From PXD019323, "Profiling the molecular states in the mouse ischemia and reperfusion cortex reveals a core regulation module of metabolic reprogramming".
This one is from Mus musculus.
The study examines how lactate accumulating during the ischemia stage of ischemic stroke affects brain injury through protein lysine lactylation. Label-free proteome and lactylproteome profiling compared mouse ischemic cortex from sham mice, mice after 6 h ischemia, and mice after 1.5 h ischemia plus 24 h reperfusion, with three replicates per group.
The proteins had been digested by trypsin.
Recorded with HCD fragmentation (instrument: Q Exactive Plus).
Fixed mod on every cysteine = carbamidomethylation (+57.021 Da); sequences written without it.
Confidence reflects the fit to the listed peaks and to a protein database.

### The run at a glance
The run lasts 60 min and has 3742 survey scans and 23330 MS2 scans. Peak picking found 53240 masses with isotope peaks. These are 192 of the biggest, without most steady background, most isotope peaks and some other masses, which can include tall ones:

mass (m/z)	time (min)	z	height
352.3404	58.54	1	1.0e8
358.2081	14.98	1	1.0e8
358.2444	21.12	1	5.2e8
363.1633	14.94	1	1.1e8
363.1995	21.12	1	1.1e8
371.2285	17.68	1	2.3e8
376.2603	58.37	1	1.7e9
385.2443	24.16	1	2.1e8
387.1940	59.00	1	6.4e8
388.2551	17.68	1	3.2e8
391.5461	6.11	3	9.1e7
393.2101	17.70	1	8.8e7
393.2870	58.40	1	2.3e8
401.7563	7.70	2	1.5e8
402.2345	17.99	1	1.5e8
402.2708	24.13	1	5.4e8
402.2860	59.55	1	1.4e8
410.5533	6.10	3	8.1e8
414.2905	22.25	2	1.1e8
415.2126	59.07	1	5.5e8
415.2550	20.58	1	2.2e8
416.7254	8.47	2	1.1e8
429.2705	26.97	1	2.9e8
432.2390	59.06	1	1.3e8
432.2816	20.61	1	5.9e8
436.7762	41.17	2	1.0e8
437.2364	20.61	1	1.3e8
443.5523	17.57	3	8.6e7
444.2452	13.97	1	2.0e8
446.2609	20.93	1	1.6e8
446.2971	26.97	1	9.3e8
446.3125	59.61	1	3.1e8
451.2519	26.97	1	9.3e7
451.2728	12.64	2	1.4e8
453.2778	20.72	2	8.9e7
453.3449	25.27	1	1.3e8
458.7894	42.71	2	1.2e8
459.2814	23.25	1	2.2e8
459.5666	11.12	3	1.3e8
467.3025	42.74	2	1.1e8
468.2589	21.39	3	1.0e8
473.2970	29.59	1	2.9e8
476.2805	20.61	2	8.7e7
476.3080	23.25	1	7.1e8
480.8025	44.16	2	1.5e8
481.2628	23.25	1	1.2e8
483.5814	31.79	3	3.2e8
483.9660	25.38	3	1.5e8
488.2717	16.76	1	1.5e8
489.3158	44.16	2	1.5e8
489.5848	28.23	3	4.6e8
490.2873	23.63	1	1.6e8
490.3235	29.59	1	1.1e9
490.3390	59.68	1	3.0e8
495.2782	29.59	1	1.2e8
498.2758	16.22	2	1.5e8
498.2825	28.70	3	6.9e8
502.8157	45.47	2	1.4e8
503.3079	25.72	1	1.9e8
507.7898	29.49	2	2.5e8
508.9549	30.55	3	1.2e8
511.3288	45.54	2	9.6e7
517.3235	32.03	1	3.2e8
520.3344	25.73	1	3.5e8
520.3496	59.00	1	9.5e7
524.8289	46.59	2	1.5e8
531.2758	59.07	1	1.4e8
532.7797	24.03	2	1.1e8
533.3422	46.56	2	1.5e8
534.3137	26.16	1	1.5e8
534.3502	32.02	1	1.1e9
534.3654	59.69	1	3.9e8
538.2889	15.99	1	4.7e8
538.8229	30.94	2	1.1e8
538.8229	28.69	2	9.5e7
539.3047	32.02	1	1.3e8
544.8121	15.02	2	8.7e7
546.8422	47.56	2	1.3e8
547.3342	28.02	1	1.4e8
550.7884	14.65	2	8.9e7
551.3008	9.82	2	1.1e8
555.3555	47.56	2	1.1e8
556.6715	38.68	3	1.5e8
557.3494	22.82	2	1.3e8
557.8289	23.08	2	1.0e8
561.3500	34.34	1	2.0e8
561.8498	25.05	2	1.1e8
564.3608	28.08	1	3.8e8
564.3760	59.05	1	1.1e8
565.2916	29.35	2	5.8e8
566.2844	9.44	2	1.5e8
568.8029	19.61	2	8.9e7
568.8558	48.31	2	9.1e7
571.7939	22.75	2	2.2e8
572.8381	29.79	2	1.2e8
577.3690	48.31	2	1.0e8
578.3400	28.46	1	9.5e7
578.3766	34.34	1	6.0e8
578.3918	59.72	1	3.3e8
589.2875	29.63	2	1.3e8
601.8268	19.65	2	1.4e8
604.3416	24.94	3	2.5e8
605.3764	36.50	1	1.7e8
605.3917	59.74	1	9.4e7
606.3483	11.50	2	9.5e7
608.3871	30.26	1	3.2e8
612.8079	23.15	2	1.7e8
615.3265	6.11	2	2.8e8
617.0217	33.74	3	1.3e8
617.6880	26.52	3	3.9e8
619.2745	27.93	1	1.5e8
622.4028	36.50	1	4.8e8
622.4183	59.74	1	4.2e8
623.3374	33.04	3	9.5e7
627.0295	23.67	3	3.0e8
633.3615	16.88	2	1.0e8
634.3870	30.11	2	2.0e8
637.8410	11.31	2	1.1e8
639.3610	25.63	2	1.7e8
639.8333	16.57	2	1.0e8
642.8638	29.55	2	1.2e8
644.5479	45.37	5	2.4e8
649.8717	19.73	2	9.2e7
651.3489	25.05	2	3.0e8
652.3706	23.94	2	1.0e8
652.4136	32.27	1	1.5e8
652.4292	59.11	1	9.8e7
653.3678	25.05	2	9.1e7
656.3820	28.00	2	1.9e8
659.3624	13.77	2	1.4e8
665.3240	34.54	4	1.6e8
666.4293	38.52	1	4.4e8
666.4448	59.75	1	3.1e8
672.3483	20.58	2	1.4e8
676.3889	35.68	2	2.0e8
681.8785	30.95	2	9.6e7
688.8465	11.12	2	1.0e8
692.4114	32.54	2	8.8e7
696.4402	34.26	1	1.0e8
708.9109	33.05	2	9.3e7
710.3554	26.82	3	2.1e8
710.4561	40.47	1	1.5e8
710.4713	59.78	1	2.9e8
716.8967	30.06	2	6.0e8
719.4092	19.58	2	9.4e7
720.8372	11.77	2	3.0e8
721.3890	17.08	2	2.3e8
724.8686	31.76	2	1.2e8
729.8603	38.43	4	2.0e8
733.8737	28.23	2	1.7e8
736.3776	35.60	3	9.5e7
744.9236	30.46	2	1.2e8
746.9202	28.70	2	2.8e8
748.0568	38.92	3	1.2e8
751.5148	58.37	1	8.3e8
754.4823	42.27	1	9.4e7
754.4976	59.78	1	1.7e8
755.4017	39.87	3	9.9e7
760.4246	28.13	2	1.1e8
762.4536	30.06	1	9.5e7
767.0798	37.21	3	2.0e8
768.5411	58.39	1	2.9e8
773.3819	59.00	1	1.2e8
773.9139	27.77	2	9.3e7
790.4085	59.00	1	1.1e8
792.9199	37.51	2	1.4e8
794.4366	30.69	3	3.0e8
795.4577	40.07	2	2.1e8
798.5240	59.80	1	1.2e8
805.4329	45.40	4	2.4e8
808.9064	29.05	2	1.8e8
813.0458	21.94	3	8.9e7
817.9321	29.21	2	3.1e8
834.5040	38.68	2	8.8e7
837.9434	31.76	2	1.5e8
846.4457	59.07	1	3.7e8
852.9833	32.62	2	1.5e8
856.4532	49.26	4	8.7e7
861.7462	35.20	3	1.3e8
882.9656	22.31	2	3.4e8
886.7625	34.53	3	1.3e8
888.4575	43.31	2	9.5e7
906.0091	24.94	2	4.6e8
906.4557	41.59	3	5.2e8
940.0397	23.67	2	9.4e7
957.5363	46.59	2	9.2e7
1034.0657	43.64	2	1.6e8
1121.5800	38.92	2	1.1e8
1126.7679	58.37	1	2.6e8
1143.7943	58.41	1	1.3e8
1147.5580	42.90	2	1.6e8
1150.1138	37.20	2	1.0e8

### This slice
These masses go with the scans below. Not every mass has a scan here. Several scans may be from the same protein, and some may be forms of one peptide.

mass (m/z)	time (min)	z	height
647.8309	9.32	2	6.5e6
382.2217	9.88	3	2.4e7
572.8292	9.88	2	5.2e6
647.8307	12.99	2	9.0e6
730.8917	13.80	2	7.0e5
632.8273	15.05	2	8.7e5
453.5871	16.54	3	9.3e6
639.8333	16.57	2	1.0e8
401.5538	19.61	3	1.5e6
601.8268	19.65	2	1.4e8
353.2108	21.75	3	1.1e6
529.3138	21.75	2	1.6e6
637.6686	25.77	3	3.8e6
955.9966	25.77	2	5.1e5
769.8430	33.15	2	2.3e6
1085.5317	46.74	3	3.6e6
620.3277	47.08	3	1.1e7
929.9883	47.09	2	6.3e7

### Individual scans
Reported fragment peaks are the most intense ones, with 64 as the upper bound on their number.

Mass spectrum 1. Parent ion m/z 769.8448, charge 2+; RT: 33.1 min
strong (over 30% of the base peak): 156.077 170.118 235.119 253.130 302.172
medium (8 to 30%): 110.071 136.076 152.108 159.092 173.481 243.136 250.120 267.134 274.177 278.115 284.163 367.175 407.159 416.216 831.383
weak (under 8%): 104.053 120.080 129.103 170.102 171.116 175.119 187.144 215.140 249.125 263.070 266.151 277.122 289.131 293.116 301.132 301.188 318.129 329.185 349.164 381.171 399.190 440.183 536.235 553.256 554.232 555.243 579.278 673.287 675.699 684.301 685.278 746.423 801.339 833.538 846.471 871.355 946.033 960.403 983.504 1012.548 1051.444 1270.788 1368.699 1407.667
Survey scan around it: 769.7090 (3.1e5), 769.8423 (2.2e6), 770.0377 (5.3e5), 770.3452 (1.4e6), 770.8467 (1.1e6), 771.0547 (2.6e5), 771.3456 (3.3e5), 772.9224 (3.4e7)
Annotation: 156.077 [y(1)+], 253.130 [y(2)+], 367.175 [y(3)+], 553.256 [y(4)+], 684.301 [y(5)+], 960.403 [y(7)+], 302.172 [b(2)+], 416.216 [b(3)+], 579.278 [b(4)+], 235.119 [y(2)-H2O+], 349.164 [y(3)-H2O+], 284.163 [b(2)-H2O+], 399.190 [b(3)-NH3+], 274.177 [a(2)+], 250.120 [int NY-CO], 278.115 [int NY], 293.116 [int YE], 301.132 [int WN], 301.188 [int K[hydroxyisobutyryl]N-CO], 318.129 [int MW], 329.185 [int K[hydroxyisobutyryl]N], 407.159 [int NYE], 440.183 [int YEF], 104.053 [Imm-M], 110.071 [Imm-H], 120.080 [Imm-F], 136.076 [Imm-Y], 159.092 [Imm-W]
Possible identities:
1) SK[hydroxyisobutyryl]NYEFMWNPH | 90%
From: Creatine kinase B-type (Ckb, Q04447)

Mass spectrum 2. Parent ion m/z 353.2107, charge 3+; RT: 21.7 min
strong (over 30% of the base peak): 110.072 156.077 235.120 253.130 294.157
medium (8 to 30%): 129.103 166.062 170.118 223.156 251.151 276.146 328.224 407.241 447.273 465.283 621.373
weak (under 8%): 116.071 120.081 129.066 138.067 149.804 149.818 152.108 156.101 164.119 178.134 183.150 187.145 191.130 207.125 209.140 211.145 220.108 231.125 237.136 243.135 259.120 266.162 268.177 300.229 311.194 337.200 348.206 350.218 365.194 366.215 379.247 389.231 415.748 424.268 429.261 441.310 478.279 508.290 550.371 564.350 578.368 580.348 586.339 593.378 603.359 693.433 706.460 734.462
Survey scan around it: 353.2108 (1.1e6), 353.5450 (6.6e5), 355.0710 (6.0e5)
Annotation: 156.077 [y(1)+], 253.130 [y(2)+], 366.215 [y(3)+], 580.348 [y(4)+], 693.433 [y(5)+], 415.748 [y(6)++], 465.283 [y(7)++], 129.066 [b(2)+], 365.194 [b(4)+], 478.279 [b(5)+], 138.067 [y(1)-H2O+], 235.120 [y(2)-H2O+], 348.206 [y(3)-H2O+], 337.200 [a(4)+], 183.150 [int LP-CO], 209.140 [int VH-CO], 211.145 [int LP], 223.156 [int HI-CO], 237.136 [int VH], 251.151 [int HI], 294.157 [int GVH], 300.229 [int IK[hydroxyisobutyryl]-CO], 328.224 [int IK[hydroxyisobutyryl]], 350.218 [int VHI], 407.241 [int GVHI], 441.310 [int IK[hydroxyisobutyryl]L], 564.350 [int VHIK[hydroxyisobutyryl]], 578.368 [int HIK[hydroxyisobutyryl]L], 110.072 [Imm-H]
Possible identities:
1) AGVHIK[hydroxyisobutyryl]LPH | 90%
From: Creatine kinase B-type (Ckb, Q04447)

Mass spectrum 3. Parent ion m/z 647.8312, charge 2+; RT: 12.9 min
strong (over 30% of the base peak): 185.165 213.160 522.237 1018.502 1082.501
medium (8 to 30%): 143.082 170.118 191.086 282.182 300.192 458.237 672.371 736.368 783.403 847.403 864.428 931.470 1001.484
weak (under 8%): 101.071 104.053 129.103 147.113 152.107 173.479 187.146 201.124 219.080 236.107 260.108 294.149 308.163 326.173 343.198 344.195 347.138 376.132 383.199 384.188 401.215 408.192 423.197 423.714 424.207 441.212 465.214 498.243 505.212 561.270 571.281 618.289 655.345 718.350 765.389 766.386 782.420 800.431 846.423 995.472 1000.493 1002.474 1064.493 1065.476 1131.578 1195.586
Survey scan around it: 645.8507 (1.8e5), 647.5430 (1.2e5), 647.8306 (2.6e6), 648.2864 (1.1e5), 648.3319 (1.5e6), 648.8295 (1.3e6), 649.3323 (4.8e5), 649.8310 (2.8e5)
Annotation: 147.113 [y(1)+], 294.149 [y(2)+], 408.192 [y(3)+], 465.214 [y(4)+], 522.237 [y(5)+], 736.368 [y(6)+], 864.428 [y(7)+], 995.472 [y(8)+], 498.243 [y(8)++], 1082.501 [y(9)+], 1195.586 [y(10)+], 213.160 [b(2)+], 300.192 [b(3)+], 129.103 [y(1)-H2O+], 344.195 [y(3)-CH4SO+], 401.215 [y(4)-CH4SO+], 458.237 [y(5)-CH4SO+], 505.212 [y(5)-NH3+], 672.371 [y(6)-CH4SO+], 800.431 [y(7)-CH4SO+], 847.403 [y(7)-NH3+], 424.207 [y(7)-NH3++], 931.470 [y(8)-CH4SO+], 1018.502 [y(9)-CH4SO+], 1064.493 [y(9)-H2O+], 1065.476 [y(9)-NH3+], 282.182 [b(3)-H2O+], 185.165 [a(2)+], 191.086 [int SM-CO], 201.124 [int IS], 219.080 [int SM], 260.108 [int MQ], 343.198 [int QK[hydroxyisobutyryl]], 347.138 [int SMQ], 376.132 [int GGNM[Oxidation]], 561.270 [int SMQK[hydroxyisobutyryl]], 101.071 [Imm-Q], 104.053 [Imm-M]
Possible identities:
1) VISMQK[hydroxyisobutyryl]GGNM[Oxidation]K | 90%
From: Creatine kinase B-type (Ckb, Q04447)

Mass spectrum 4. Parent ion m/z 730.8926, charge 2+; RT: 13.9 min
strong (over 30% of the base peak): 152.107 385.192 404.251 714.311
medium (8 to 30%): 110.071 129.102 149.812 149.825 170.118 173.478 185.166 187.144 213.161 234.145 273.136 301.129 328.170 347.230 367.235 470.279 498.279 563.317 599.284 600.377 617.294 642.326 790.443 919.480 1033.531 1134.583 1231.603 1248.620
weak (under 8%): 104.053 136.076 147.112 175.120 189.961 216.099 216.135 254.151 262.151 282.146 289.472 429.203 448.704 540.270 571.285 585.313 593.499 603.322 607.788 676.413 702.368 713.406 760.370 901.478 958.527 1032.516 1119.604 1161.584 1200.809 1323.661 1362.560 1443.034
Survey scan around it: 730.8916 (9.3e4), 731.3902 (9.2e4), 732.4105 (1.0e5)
Annotation: 175.120 [y(1)+], 262.151 [y(2)+], 563.317 [y(4)+], 790.443 [y(6)+], 919.480 [y(7)+], 1033.531 [y(8)+], 1134.583 [y(9)+], 1248.620 [y(10)+], 213.161 [b(2)+], 901.478 [y(7)-H2O+], 1231.603 [y(10)-NH3+], 185.166 [a(2)+]
Possible identities:
1) LVNTNENLSK[hydroxyisobutyryl]SR | 90%
From: Vesicle transport through interaction with t-SNAREs homolog 1B (Vti1b, O88384)

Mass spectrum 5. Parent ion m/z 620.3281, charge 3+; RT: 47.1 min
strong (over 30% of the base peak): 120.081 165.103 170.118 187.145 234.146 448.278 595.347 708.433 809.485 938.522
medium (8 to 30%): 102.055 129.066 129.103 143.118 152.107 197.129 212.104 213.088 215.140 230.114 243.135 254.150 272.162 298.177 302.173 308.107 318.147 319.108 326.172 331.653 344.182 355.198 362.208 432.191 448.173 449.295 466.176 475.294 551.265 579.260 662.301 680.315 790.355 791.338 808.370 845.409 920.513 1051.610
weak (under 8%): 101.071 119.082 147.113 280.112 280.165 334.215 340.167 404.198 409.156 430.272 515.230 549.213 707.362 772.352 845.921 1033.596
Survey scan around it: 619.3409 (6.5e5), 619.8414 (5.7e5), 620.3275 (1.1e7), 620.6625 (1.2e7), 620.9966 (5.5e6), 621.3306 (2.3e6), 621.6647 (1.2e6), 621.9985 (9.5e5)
Annotation: 147.113 [y(1)+], 234.146 [y(2)+], 448.278 [y(3)+], 595.347 [y(4)+], 298.177 [y(4)++], 708.433 [y(5)+], 809.485 [y(6)+], 938.522 [y(7)+], 1051.610 [y(8)+], 308.107 [b(2)+], 409.156 [b(3)+], 466.176 [b(4)+], 579.260 [b(5)+], 680.315 [b(6)+], 808.370 [b(7)+], 129.103 [y(1)-H2O+], 430.272 [y(3)-H2O+], 920.513 [y(7)-H2O+], 1033.596 [y(8)-H2O+], 662.301 [b(6)-H2O+], 790.355 [b(7)-H2O+], 791.338 [b(7)-NH3+], 280.112 [a(2)+], 551.265 [a(5)+], 187.145 [int LT-CO], 197.129 [int LT-H2O], 212.104 [int TQ-H2O], 215.140 [int LT], 230.114 [int TQ], 243.135 [int IE], 254.150 [int TGL-H2O], 272.162 [int TGL], 302.173 [int K[hydroxyisobutyryl]S], 319.108 [int CTG], 326.172 [int IET-H2O], 334.215 [int FK[hydroxyisobutyryl]-CO], 344.182 [int IET], 362.208 [int FK[hydroxyisobutyryl]], 432.191 [int CTGL], 475.294 [int LFK[hydroxyisobutyryl]], 101.071 [Imm-Q], 102.055 [Imm-E], 120.081 [Imm-F]
Possible identities:
1) FCTGLTQIETLFK[hydroxyisobutyryl]SK | 90%
From: Creatine kinase B-type (Ckb, Q04447)

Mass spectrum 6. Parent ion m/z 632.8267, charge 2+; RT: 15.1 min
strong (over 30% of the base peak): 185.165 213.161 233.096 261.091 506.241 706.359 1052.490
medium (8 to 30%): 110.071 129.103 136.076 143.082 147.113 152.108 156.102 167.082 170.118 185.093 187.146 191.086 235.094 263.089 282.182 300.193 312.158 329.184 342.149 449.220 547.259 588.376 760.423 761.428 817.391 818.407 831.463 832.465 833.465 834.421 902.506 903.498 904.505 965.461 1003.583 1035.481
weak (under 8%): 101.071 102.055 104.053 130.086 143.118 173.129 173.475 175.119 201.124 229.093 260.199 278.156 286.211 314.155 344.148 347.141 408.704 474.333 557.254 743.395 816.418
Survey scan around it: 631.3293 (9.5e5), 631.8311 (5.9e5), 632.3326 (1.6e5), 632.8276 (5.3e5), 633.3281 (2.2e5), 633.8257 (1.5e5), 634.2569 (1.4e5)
Relative to scan 3, this peptide measures about 30.01 Da lighter. Recurring here: that scan's b(2)+, b(3)+ and y(1)+. Shifted by that mass: that scan's y(6)+ to 706.359, y(7)+ to 834.421, y(8)+ to 965.461, y(9)+ to 1052.490.
Annotation: 147.113 [y(1)+], 278.156 [y(2)+], 449.220 [y(4)+], 506.241 [y(5)+], 706.359 [y(6)+], 834.421 [y(7)+], 965.461 [y(8)+], 1052.490 [y(9)+], 213.161 [b(2)+], 300.193 [b(3)+], 129.103 [y(1)-H2O+], 130.086 [y(1)-NH3+], 817.391 [y(7)-NH3+], 282.182 [b(3)-H2O+], 185.165 [a(2)+], 173.129 [int IS-CO], 201.124 [int IS], 229.093 [int GGN], 329.184 [int QK[Lactyl]], 347.141 [int SMQ], 547.259 [int SMQK[Lactyl]], 101.071 [Imm-Q], 104.053 [Imm-M]
Possible identities:
1) VISMQK[Lactyl]GGNMK | 90%
From: Creatine kinase B-type (Ckb, Q04447)

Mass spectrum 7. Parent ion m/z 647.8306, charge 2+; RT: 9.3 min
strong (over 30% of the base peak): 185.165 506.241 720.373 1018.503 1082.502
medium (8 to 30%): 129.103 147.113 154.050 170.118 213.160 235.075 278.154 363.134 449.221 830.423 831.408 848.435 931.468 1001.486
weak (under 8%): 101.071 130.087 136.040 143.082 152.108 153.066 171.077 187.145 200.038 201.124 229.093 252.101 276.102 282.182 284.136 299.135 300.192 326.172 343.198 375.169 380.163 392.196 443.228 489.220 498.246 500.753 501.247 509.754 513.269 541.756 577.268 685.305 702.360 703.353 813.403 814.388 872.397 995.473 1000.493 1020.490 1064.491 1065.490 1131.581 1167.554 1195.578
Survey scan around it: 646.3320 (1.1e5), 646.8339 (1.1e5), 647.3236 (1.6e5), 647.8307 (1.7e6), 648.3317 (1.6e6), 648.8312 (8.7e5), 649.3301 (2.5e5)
Same precursor as scan 3, but 4 min earlier. A modification may sit on another residue here, which would move the fragments between the two sites. The peaks in common include that scan's b(2)+, b(3)+, y(1)+, y(8)+, y(8)++, y(9)+ and y(10)+.
Annotation: 147.113 [y(1)+], 278.154 [y(2)+], 392.196 [y(3)+], 449.221 [y(4)+], 506.241 [y(5)+], 720.373 [y(6)+], 848.435 [y(7)+], 995.473 [y(8)+], 498.246 [y(8)++], 1082.502 [y(9)+], 541.756 [y(9)++], 1195.578 [y(10)+], 213.160 [b(2)+], 300.192 [b(3)+], 129.103 [y(1)-H2O+], 130.087 [y(1)-NH3+], 375.169 [y(3)-NH3+], 489.220 [y(5)-NH3+], 703.353 [y(6)-NH3+], 831.408 [y(7)-NH3+], 931.468 [y(8)-CH4SO+], 1018.503 [y(9)-CH4SO+], 1064.491 [y(9)-H2O+], 1065.490 [y(9)-NH3+], 509.754 [y(9)-CH4SO++], 1131.581 [y(10)-CH4SO+], 282.182 [b(3)-H2O+], 443.228 [b(8)-H2O++], 1000.493 [b(9)-NH3+], 185.165 [a(2)+], 201.124 [int IS], 229.093 [int GGN], 235.075 [int SM[Oxidation]], 276.102 [int M[Oxidation]Q], 343.198 [int QK[hydroxyisobutyryl]], 363.134 [int SM[Oxidation]Q], 577.268 [int SM[Oxidation]QK[hydroxyisobutyryl]], 101.071 [Imm-Q]
Possible identities:
1) VISM[Oxidation]QK[hydroxyisobutyryl]GGNMK | 90%
From: Creatine kinase B-type (Ckb, Q04447)

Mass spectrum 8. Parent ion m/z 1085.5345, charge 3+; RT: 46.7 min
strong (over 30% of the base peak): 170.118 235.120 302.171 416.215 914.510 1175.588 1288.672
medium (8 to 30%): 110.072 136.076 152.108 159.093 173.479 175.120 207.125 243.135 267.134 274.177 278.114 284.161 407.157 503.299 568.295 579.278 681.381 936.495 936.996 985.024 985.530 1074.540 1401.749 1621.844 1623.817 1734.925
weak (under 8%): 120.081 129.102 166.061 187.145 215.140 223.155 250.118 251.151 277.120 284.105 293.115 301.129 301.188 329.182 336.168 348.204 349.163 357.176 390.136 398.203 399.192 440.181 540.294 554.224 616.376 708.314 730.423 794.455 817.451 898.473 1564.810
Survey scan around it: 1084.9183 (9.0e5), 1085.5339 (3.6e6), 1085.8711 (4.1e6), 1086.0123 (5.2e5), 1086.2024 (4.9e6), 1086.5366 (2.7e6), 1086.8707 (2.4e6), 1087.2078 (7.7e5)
Compared with scan 1, the neutral mass is about 1715.91 Da heavier. Recurring here: that scan's b(2)+, b(3)+ and b(4)+.
Annotation: 175.120 [y(1)+], 503.299 [y(5)+], 616.376 [y(6)+], 730.423 [y(7)+], 817.451 [y(8)+], 914.510 [y(9)+], 1074.540 [y(10)+], 1175.588 [y(11)+], 1288.672 [y(12)+], 1401.749 [y(13)+], 1564.810 [y(14)+], 1621.844 [y(15)+], 1734.925 [y(16)+], 936.495 [y(17)++], 985.024 [y(18)++], 302.171 [b(2)+], 416.215 [b(3)+], 579.278 [b(4)+], 708.314 [b(5)+], 284.161 [b(2)-H2O+], 398.203 [b(3)-H2O+], 399.192 [b(3)-NH3+], 274.177 [a(2)+], 187.145 [int LT-CO], 207.125 [int PH-CO], 215.140 [int LT], 223.155 [int HL-CO], 235.120 [int PH], 250.118 [int NY-CO], 251.151 [int HL], 277.120 [int EF], 278.114 [int NY], 293.115 [int YE], 301.129 [int WN], 301.188 [int K[hydroxyisobutyryl]N-CO], 329.182 [int K[hydroxyisobutyryl]N], 348.204 [int PHL], 349.163 [int NPH], 407.157 [int NYE], 440.181 [int YEF], 554.224 [int NYEF], 110.072 [Imm-H], 120.081 [Imm-F], 136.076 [Imm-Y], 159.093 [Imm-W], 936.996 [y(17)++ 13C], 985.530 [y(18)++ 13C]
Possible identities:
1) SK[hydroxyisobutyryl]NYEFMWNPHLGYILTCPSNLGTGLR | 90%
From: Creatine kinase B-type (Ckb, Q04447)

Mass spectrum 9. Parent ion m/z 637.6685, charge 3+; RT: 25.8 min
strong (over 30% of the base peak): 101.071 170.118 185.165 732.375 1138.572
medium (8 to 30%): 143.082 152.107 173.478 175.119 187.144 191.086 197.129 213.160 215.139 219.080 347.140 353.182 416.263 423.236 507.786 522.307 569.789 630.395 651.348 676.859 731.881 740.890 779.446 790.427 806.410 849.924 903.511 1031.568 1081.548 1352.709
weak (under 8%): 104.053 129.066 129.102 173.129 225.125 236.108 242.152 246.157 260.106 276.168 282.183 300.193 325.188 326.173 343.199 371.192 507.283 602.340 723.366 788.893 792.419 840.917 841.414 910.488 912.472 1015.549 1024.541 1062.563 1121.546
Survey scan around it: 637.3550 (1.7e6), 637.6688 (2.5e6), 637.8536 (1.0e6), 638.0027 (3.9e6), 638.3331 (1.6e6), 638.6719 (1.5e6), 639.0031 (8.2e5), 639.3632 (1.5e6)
Compared with scan 3, this peptide measures about 616.34 Da heavier. Recurring here: that scan's b(2)+ and b(3)+. Shifted by that mass: that scan's y(2)+ to 910.488 (y(7)+ here), y(3)+ to 1024.541 (y(8)+ here), y(4)+ to 1081.548 (y(9)+ here), y(5)+ to 1138.572 (y(10)+ here), y(6)+ to 1352.709 (y(11)+ here).
Annotation: 175.119 [y(1)+], 276.168 [y(2)+], 423.236 [y(3)+], 522.307 [y(4)+], 651.348 [y(5)+], 326.173 [y(5)++], 779.446 [y(6)+], 910.488 [y(7)+], 1024.541 [y(8)+], 1081.548 [y(9)+], 1138.572 [y(10)+], 569.789 [y(10)++], 1352.709 [y(11)+], 676.859 [y(11)++], 740.890 [y(12)++], 806.410 [y(13)++], 849.924 [y(14)++], 213.160 [b(2)+], 300.193 [b(3)+], 1121.546 [y(10)-NH3+], 731.881 [y(12)-H2O++], 732.375 [y(12)-NH3++], 840.917 [y(14)-H2O++], 841.414 [y(14)-NH3++], 282.183 [b(3)-H2O+], 185.165 [a(2)+], 191.086 [int SM-CO], 219.080 [int SM], 260.106 [int MQ], 343.199 [int QK[hydroxyisobutyryl]], 347.140 [int SMQ], 101.071 [Imm-Q], 104.053 [Imm-M]
Possible identities:
1) VISMQK[hydroxyisobutyryl]GGNMKEVFTR | 90%
From: Creatine kinase B-type (Ckb, Q04447)

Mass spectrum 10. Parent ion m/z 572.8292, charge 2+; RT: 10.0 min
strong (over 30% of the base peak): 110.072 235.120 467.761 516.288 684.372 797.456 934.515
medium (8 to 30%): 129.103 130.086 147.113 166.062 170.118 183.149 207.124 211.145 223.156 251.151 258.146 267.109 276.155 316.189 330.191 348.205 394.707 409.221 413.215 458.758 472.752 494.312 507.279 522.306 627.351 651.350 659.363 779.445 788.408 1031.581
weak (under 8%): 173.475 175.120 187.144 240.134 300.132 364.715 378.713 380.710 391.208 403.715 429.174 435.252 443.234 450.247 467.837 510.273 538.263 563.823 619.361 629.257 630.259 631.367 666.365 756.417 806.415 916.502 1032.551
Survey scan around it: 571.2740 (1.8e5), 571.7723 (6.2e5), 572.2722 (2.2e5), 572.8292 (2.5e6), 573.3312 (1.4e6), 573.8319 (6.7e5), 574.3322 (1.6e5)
Annotation: 147.113 [y(1)+], 276.155 [y(2)+], 413.215 [y(3)+], 627.351 [y(4)+], 684.372 [y(5)+], 797.456 [y(6)+], 934.515 [y(7)+], 467.761 [y(7)++], 516.288 [y(8)++], 211.145 [b(2)+], 348.205 [b(3)+], 435.252 [b(7)++], 129.103 [y(1)-H2O+], 130.086 [y(1)-NH3+], 258.146 [y(2)-H2O+], 666.365 [y(5)-H2O+], 779.445 [y(6)-H2O+], 916.502 [y(7)-H2O+], 458.758 [y(7)-H2O++], 507.279 [y(8)-H2O++], 330.191 [b(3)-H2O+], 183.149 [a(2)+], 563.823 [precursor-H2O++], 207.124 [int PH-CO], 223.156 [int HL-CO], 235.120 [int PH], 251.151 [int HL], 267.109 [int HE], 409.221 [int GK[hydroxyisobutyryl]H], 522.306 [int HLGK[hydroxyisobutyryl]], 538.263 [int GK[hydroxyisobutyryl]HE], 619.361 [int PHLGK[hydroxyisobutyryl]], 756.417 [int PHLGK[hydroxyisobutyryl]H], 110.072 [Imm-H]
Possible identities:
1) LPHLGK[hydroxyisobutyryl]HEK | 90%
From: Creatine kinase B-type (Ckb, Q04447)

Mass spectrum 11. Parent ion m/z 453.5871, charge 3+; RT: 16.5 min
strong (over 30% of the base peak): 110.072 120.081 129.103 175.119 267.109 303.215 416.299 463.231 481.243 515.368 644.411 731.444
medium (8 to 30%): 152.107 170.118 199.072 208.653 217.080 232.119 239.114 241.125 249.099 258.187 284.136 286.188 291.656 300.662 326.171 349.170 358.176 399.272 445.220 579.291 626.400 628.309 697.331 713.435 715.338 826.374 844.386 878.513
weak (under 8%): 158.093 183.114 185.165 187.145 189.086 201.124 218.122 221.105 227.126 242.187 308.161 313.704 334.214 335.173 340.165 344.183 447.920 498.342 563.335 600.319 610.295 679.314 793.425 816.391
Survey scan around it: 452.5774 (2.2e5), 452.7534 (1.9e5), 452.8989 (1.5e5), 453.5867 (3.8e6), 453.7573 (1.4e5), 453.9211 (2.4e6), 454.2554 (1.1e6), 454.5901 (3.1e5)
Annotation: 175.119 [y(1)+], 303.215 [y(2)+], 416.299 [y(3)+], 208.653 [y(3)++], 515.368 [y(4)+], 258.187 [y(4)++], 644.411 [y(5)+], 731.444 [y(6)+], 878.513 [y(7)+], 267.109 [b(2)+], 481.243 [b(3)+], 241.125 [b(3)++], 628.309 [b(4)+], 715.338 [b(5)+], 358.176 [b(5)++], 844.386 [b(6)+], 158.093 [y(1)-NH3+], 286.188 [y(2)-NH3+], 399.272 [y(3)-NH3+], 498.342 [y(4)-NH3+], 626.400 [y(5)-H2O+], 313.704 [y(5)-H2O++], 713.435 [y(6)-H2O+], 249.099 [b(2)-H2O+], 463.231 [b(3)-H2O+], 232.119 [b(3)-H2O++], 610.295 [b(4)-H2O+], 697.331 [b(5)-H2O+], 349.170 [b(5)-H2O++], 826.374 [b(6)-H2O+], 239.114 [a(2)+], 600.319 [a(4)+], 816.391 [a(6)+], 242.187 [int LK], 326.171 [int EK[hydroxyisobutyryl]-H2O], 344.183 [int EK[hydroxyisobutyryl]], 110.072 [Imm-H], 120.081 [Imm-F]
Possible identities:
1) HEK[hydroxyisobutyryl]FSEVLKR | 90%
From: Creatine kinase B-type (Ckb, Q04447)

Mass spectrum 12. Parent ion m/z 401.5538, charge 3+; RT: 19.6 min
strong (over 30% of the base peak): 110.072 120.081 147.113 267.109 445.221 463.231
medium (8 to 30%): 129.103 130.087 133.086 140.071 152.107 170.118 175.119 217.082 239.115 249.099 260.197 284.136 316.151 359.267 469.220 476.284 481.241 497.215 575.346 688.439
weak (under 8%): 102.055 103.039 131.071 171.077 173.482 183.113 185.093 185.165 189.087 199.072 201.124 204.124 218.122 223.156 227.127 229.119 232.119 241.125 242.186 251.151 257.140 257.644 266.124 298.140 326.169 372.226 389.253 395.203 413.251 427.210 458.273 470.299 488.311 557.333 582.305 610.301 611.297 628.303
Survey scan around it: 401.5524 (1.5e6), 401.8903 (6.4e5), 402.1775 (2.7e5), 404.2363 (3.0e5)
Compared with scan 11, the neutral mass is about 156.10 Da lighter. Recurring here: that scan's b(2)+, b(3)+, b(3)++ and b(4)+. Moved by the same mass: that scan's y(2)+ to 147.113 (y(1)+ here), y(3)+ to 260.197 (y(2)+ here), y(4)+ to 359.267 (y(3)+ here), y(5)+ to 488.311 (y(4)+ here), y(6)+ to 575.346 (y(5)+ here).
Annotation: 147.113 [y(1)+], 260.197 [y(2)+], 359.267 [y(3)+], 488.311 [y(4)+], 575.346 [y(5)+], 267.109 [b(2)+], 481.241 [b(3)+], 241.125 [b(3)++], 628.303 [b(4)+], 129.103 [y(1)-H2O+], 130.087 [y(1)-NH3+], 242.186 [y(2)-H2O+], 470.299 [y(4)-H2O+], 557.333 [y(5)-H2O+], 249.099 [b(2)-H2O+], 463.231 [b(3)-H2O+], 232.119 [b(3)-H2O++], 610.301 [b(4)-H2O+], 239.115 [a(2)+], 189.087 [int SE-CO], 199.072 [int SE-H2O], 201.124 [int EV-CO], 217.082 [int SE], 229.119 [int EV], 298.140 [int SEV-H2O], 316.151 [int SEV], 102.055 [Imm-E], 110.072 [Imm-H], 120.081 [Imm-F]
Possible identities:
1) HEK[hydroxyisobutyryl]FSEVLK | 90%
From: Creatine kinase B-type (Ckb, Q04447)

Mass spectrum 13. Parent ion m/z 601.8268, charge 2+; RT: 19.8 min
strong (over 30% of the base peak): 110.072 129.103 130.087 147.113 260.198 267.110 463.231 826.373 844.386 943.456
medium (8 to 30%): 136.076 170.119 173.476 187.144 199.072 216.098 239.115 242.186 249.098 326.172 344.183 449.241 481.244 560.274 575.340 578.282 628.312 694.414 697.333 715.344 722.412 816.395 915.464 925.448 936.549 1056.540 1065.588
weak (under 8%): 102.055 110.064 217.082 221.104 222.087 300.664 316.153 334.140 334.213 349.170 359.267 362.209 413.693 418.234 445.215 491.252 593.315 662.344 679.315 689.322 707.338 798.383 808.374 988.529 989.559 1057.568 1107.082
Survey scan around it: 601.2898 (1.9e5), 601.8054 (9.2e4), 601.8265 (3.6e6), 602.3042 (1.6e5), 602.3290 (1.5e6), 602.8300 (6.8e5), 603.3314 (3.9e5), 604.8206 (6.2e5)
Same neutral mass as scan 12, at another charge and at about the same time. The peaks in common include that scan's b(2)+, b(3)+, b(4)+, y(1)+, y(2)+, y(3)+ and y(5)+.
Annotation: 147.113 [y(1)+], 260.198 [y(2)+], 359.267 [y(3)+], 575.340 [y(5)+], 722.412 [y(6)+], 936.549 [y(7)+], 1065.588 [y(8)+], 267.110 [b(2)+], 481.244 [b(3)+], 628.312 [b(4)+], 715.344 [b(5)+], 844.386 [b(6)+], 943.456 [b(7)+], 1056.540 [b(8)+], 129.103 [y(1)-H2O+], 130.087 [y(1)-NH3+], 242.186 [y(2)-H2O+], 249.098 [b(2)-H2O+], 463.231 [b(3)-H2O+], 697.333 [b(5)-H2O+], 349.170 [b(5)-H2O++], 826.373 [b(6)-H2O+], 413.693 [b(6)-H2O++], 925.448 [b(7)-H2O+], 239.115 [a(2)+], 816.395 [a(6)+], 915.464 [a(7)+], 593.315 [precursor-NH3++], 199.072 [int SE-H2O], 217.082 [int SE], 316.153 [int SEV], 326.172 [int EK[hydroxyisobutyryl]-H2O], 334.213 [int K[hydroxyisobutyryl]F-CO], 344.183 [int EK[hydroxyisobutyryl]], 362.209 [int K[hydroxyisobutyryl]F], 449.241 [int K[hydroxyisobutyryl]FS], 491.252 [int EK[hydroxyisobutyryl]F], 578.282 [int EK[hydroxyisobutyryl]FS], 102.055 [Imm-E], 110.072 [Imm-H]
Possible identities:
1) HEK[hydroxyisobutyryl]FSEVLK | 90%
From: Creatine kinase B-type (Ckb, Q04447)

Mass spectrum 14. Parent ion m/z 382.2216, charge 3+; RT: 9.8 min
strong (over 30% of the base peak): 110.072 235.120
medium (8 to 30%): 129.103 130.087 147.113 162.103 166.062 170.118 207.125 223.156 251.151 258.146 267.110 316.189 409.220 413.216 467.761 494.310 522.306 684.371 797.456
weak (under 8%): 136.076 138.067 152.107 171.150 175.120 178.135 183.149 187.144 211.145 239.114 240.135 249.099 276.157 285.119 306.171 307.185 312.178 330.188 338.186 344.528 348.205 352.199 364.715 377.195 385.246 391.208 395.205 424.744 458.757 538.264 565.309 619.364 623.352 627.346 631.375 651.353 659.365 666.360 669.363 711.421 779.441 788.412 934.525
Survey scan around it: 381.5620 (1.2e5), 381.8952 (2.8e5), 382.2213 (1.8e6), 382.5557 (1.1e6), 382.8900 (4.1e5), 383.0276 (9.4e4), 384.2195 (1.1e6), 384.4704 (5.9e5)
Same neutral mass as scan 10, in a different charge state and at about the same time. The peaks in common include that scan's b(3)+, y(1)+, y(2)+, y(3)+, y(4)+, y(5)+, y(6)+ and y(7)++.
Annotation: 147.113 [y(1)+], 276.157 [y(2)+], 413.216 [y(3)+], 627.346 [y(4)+], 684.371 [y(5)+], 797.456 [y(6)+], 467.761 [y(7)++], 312.178 [y(7)+++], 344.528 [y(8)+++], 211.145 [b(2)+], 348.205 [b(3)+], 129.103 [y(1)-H2O+], 130.087 [y(1)-NH3+], 258.146 [y(2)-H2O+], 395.205 [y(3)-H2O+], 666.360 [y(5)-H2O+], 779.441 [y(6)-H2O+], 458.757 [y(7)-H2O++], 183.149 [a(2)+], 207.125 [int PH-CO], 223.156 [int HL-CO], 235.120 [int PH], 239.114 [int HE-CO], 249.099 [int HE-H2O], 251.151 [int HL], 267.110 [int HE], 352.199 [int K[hydroxyisobutyryl]H], 385.246 [int LGK[hydroxyisobutyryl]], 409.220 [int GK[hydroxyisobutyryl]H], 522.306 [int HLGK[hydroxyisobutyryl]], 538.264 [int GK[hydroxyisobutyryl]HE], 619.364 [int PHLGK[hydroxyisobutyryl]], 110.072 [Imm-H]
Possible identities:
1) LPHLGK[hydroxyisobutyryl]HEK | 90%
From: Creatine kinase B-type (Ckb, Q04447)

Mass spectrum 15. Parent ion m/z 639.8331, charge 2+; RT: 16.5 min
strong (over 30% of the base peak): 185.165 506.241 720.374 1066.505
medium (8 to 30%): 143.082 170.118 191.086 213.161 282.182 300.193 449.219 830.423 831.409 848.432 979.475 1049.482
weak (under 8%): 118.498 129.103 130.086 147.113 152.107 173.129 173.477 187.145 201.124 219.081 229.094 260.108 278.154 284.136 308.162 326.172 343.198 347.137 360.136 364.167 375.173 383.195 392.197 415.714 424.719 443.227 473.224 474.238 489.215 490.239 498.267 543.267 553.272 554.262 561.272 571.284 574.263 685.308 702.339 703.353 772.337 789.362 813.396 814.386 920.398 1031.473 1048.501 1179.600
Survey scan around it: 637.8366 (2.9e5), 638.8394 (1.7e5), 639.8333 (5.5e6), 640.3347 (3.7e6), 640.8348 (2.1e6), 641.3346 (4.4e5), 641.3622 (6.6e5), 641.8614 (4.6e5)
Relative to scan 7, the neutral mass is about 16.00 Da lighter. Shared peaks include scan 7's b(3)+, y(1)+, y(2)+, y(3)+, y(4)+, y(5)+, y(6)+ and y(7)+. Shifted by that mass, divided by the ion's charge: scan 7's y(8)+ to 979.475, y(8)++ to 490.239, y(9)+ to 1066.505, y(10)+ to 1179.600.
Annotation: 147.113 [y(1)+], 278.154 [y(2)+], 392.197 [y(3)+], 449.219 [y(4)+], 506.241 [y(5)+], 720.374 [y(6)+], 848.432 [y(7)+], 424.719 [y(7)++], 979.475 [y(8)+], 490.239 [y(8)++], 1066.505 [y(9)+], 1179.600 [y(10)+], 213.161 [b(2)+], 300.193 [b(3)+], 129.103 [y(1)-H2O+], 130.086 [y(1)-NH3+], 375.173 [y(3)-NH3+], 489.215 [y(5)-NH3+], 703.353 [y(6)-NH3+], 831.409 [y(7)-NH3+], 1048.501 [y(9)-H2O+], 1049.482 [y(9)-NH3+], 282.182 [b(3)-H2O+], 185.165 [a(2)+], 173.129 [int IS-CO], 191.086 [int SM-CO], 201.124 [int IS], 219.081 [int SM], 229.094 [int GGN], 260.108 [int MQ], 343.198 [int QK[hydroxyisobutyryl]], 347.137 [int SMQ], 360.136 [int GGNM], 443.227 [int K[hydroxyisobutyryl]GGN], 474.238 [int MQK[hydroxyisobutyryl]], 561.272 [int SMQK[hydroxyisobutyryl]]
Possible identities:
1) VISMQK[hydroxyisobutyryl]GGNMK | 90%
From: Creatine kinase B-type (Ckb, Q04447)

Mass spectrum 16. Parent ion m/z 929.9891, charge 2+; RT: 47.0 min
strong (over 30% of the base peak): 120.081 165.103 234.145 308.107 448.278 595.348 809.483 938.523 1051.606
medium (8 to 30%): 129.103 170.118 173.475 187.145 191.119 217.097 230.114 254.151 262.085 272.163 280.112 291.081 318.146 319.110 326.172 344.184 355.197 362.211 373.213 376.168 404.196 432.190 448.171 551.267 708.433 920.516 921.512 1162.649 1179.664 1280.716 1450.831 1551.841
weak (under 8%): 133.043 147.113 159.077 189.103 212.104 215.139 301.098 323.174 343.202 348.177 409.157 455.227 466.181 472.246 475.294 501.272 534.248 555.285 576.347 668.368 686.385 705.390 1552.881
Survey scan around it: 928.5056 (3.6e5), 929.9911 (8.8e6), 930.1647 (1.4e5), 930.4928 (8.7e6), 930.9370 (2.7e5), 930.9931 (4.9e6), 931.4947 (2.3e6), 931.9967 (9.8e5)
The same neutral mass as scan 5, at another charge and at about the same time. The peaks in common include scan 5's y(1)+, y(2)+, y(3)+, y(4)+, y(5)+, y(6)+, y(7)+ and y(8)+.
Annotation: 147.113 [y(1)+], 234.145 [y(2)+], 448.278 [y(3)+], 595.348 [y(4)+], 708.433 [y(5)+], 809.483 [y(6)+], 938.523 [y(7)+], 1051.606 [y(8)+], 1179.664 [y(9)+], 1280.716 [y(10)+], 1450.831 [y(12)+], 308.107 [b(2)+], 409.157 [b(3)+], 466.181 [b(4)+], 129.103 [y(1)-H2O+], 920.516 [y(7)-H2O+], 1162.649 [y(9)-NH3+], 448.171 [b(4)-H2O+], 280.112 [a(2)+], 159.077 [int TG], 187.145 [int LT-CO], 212.104 [int TQ-H2O], 215.139 [int LT], 230.114 [int TQ], 254.151 [int TGL-H2O], 262.085 [int CT], 272.163 [int TGL], 301.098 [int CTG-H2O], 319.110 [int CTG], 326.172 [int IET-H2O], 343.202 [int LTQ], 344.184 [int IET], 362.211 [int FK[hydroxyisobutyryl]], 432.190 [int CTGL], 472.246 [int TQIE], 475.294 [int LFK[hydroxyisobutyryl]], 120.081 [Imm-F], 133.043 [Imm-C(cam)], 921.512 [y(7)-H2O+ 13C]
Possible identities:
1) FCTGLTQIETLFK[hydroxyisobutyryl]SK | 90%
From: Creatine kinase B-type (Ckb, Q04447)

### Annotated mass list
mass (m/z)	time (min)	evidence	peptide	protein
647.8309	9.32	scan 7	VISM[Oxidation]QK[hydroxyisobutyryl]GGNMK	Ckb
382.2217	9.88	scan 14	LPHLGK[hydroxyisobutyryl]HEK	Ckb
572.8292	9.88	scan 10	LPHLGK[hydroxyisobutyryl]HEK	Ckb
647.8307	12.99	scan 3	VISMQK[hydroxyisobutyryl]GGNM[Oxidation]K	Ckb
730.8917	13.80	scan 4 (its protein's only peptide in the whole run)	LVNTNENLSK[hydroxyisobutyryl]SR	Vti1b (rests on one peptide)
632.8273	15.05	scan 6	VISMQK[Lactyl]GGNMK	Ckb
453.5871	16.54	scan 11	HEK[hydroxyisobutyryl]FSEVLKR	Ckb
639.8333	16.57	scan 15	VISMQK[hydroxyisobutyryl]GGNMK	Ckb
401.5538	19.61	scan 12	HEK[hydroxyisobutyryl]FSEVLK	Ckb
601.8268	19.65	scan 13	HEK[hydroxyisobutyryl]FSEVLK	Ckb
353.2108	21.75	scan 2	AGVHIK[hydroxyisobutyryl]LPH	Ckb
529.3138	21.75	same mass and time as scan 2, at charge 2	AGVHIK[hydroxyisobutyryl]LPH	Ckb
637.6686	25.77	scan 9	VISMQK[hydroxyisobutyryl]GGNMKEVFTR	Ckb
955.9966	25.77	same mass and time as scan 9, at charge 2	VISMQK[hydroxyisobutyryl]GGNMKEVFTR	Ckb
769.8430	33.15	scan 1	SK[hydroxyisobutyryl]NYEFMWNPH	Ckb
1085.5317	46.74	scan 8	SK[hydroxyisobutyryl]NYEFMWNPHLGYILTCPSNLGTGLR	Ckb
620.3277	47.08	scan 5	FCTGLTQIETLFK[hydroxyisobutyryl]SK	Ckb
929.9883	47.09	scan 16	FCTGLTQIETLFK[hydroxyisobutyryl]SK	Ckb

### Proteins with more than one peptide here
- Scans 1, 2, 3, 5, 6, 7, 8, 9, 10, 11, 12, 13, 14, 15 and 16: 9 peptides of Creatine kinase B-type (Ckb, Q04447). These scans cover residues 237-314 of its 381 residues.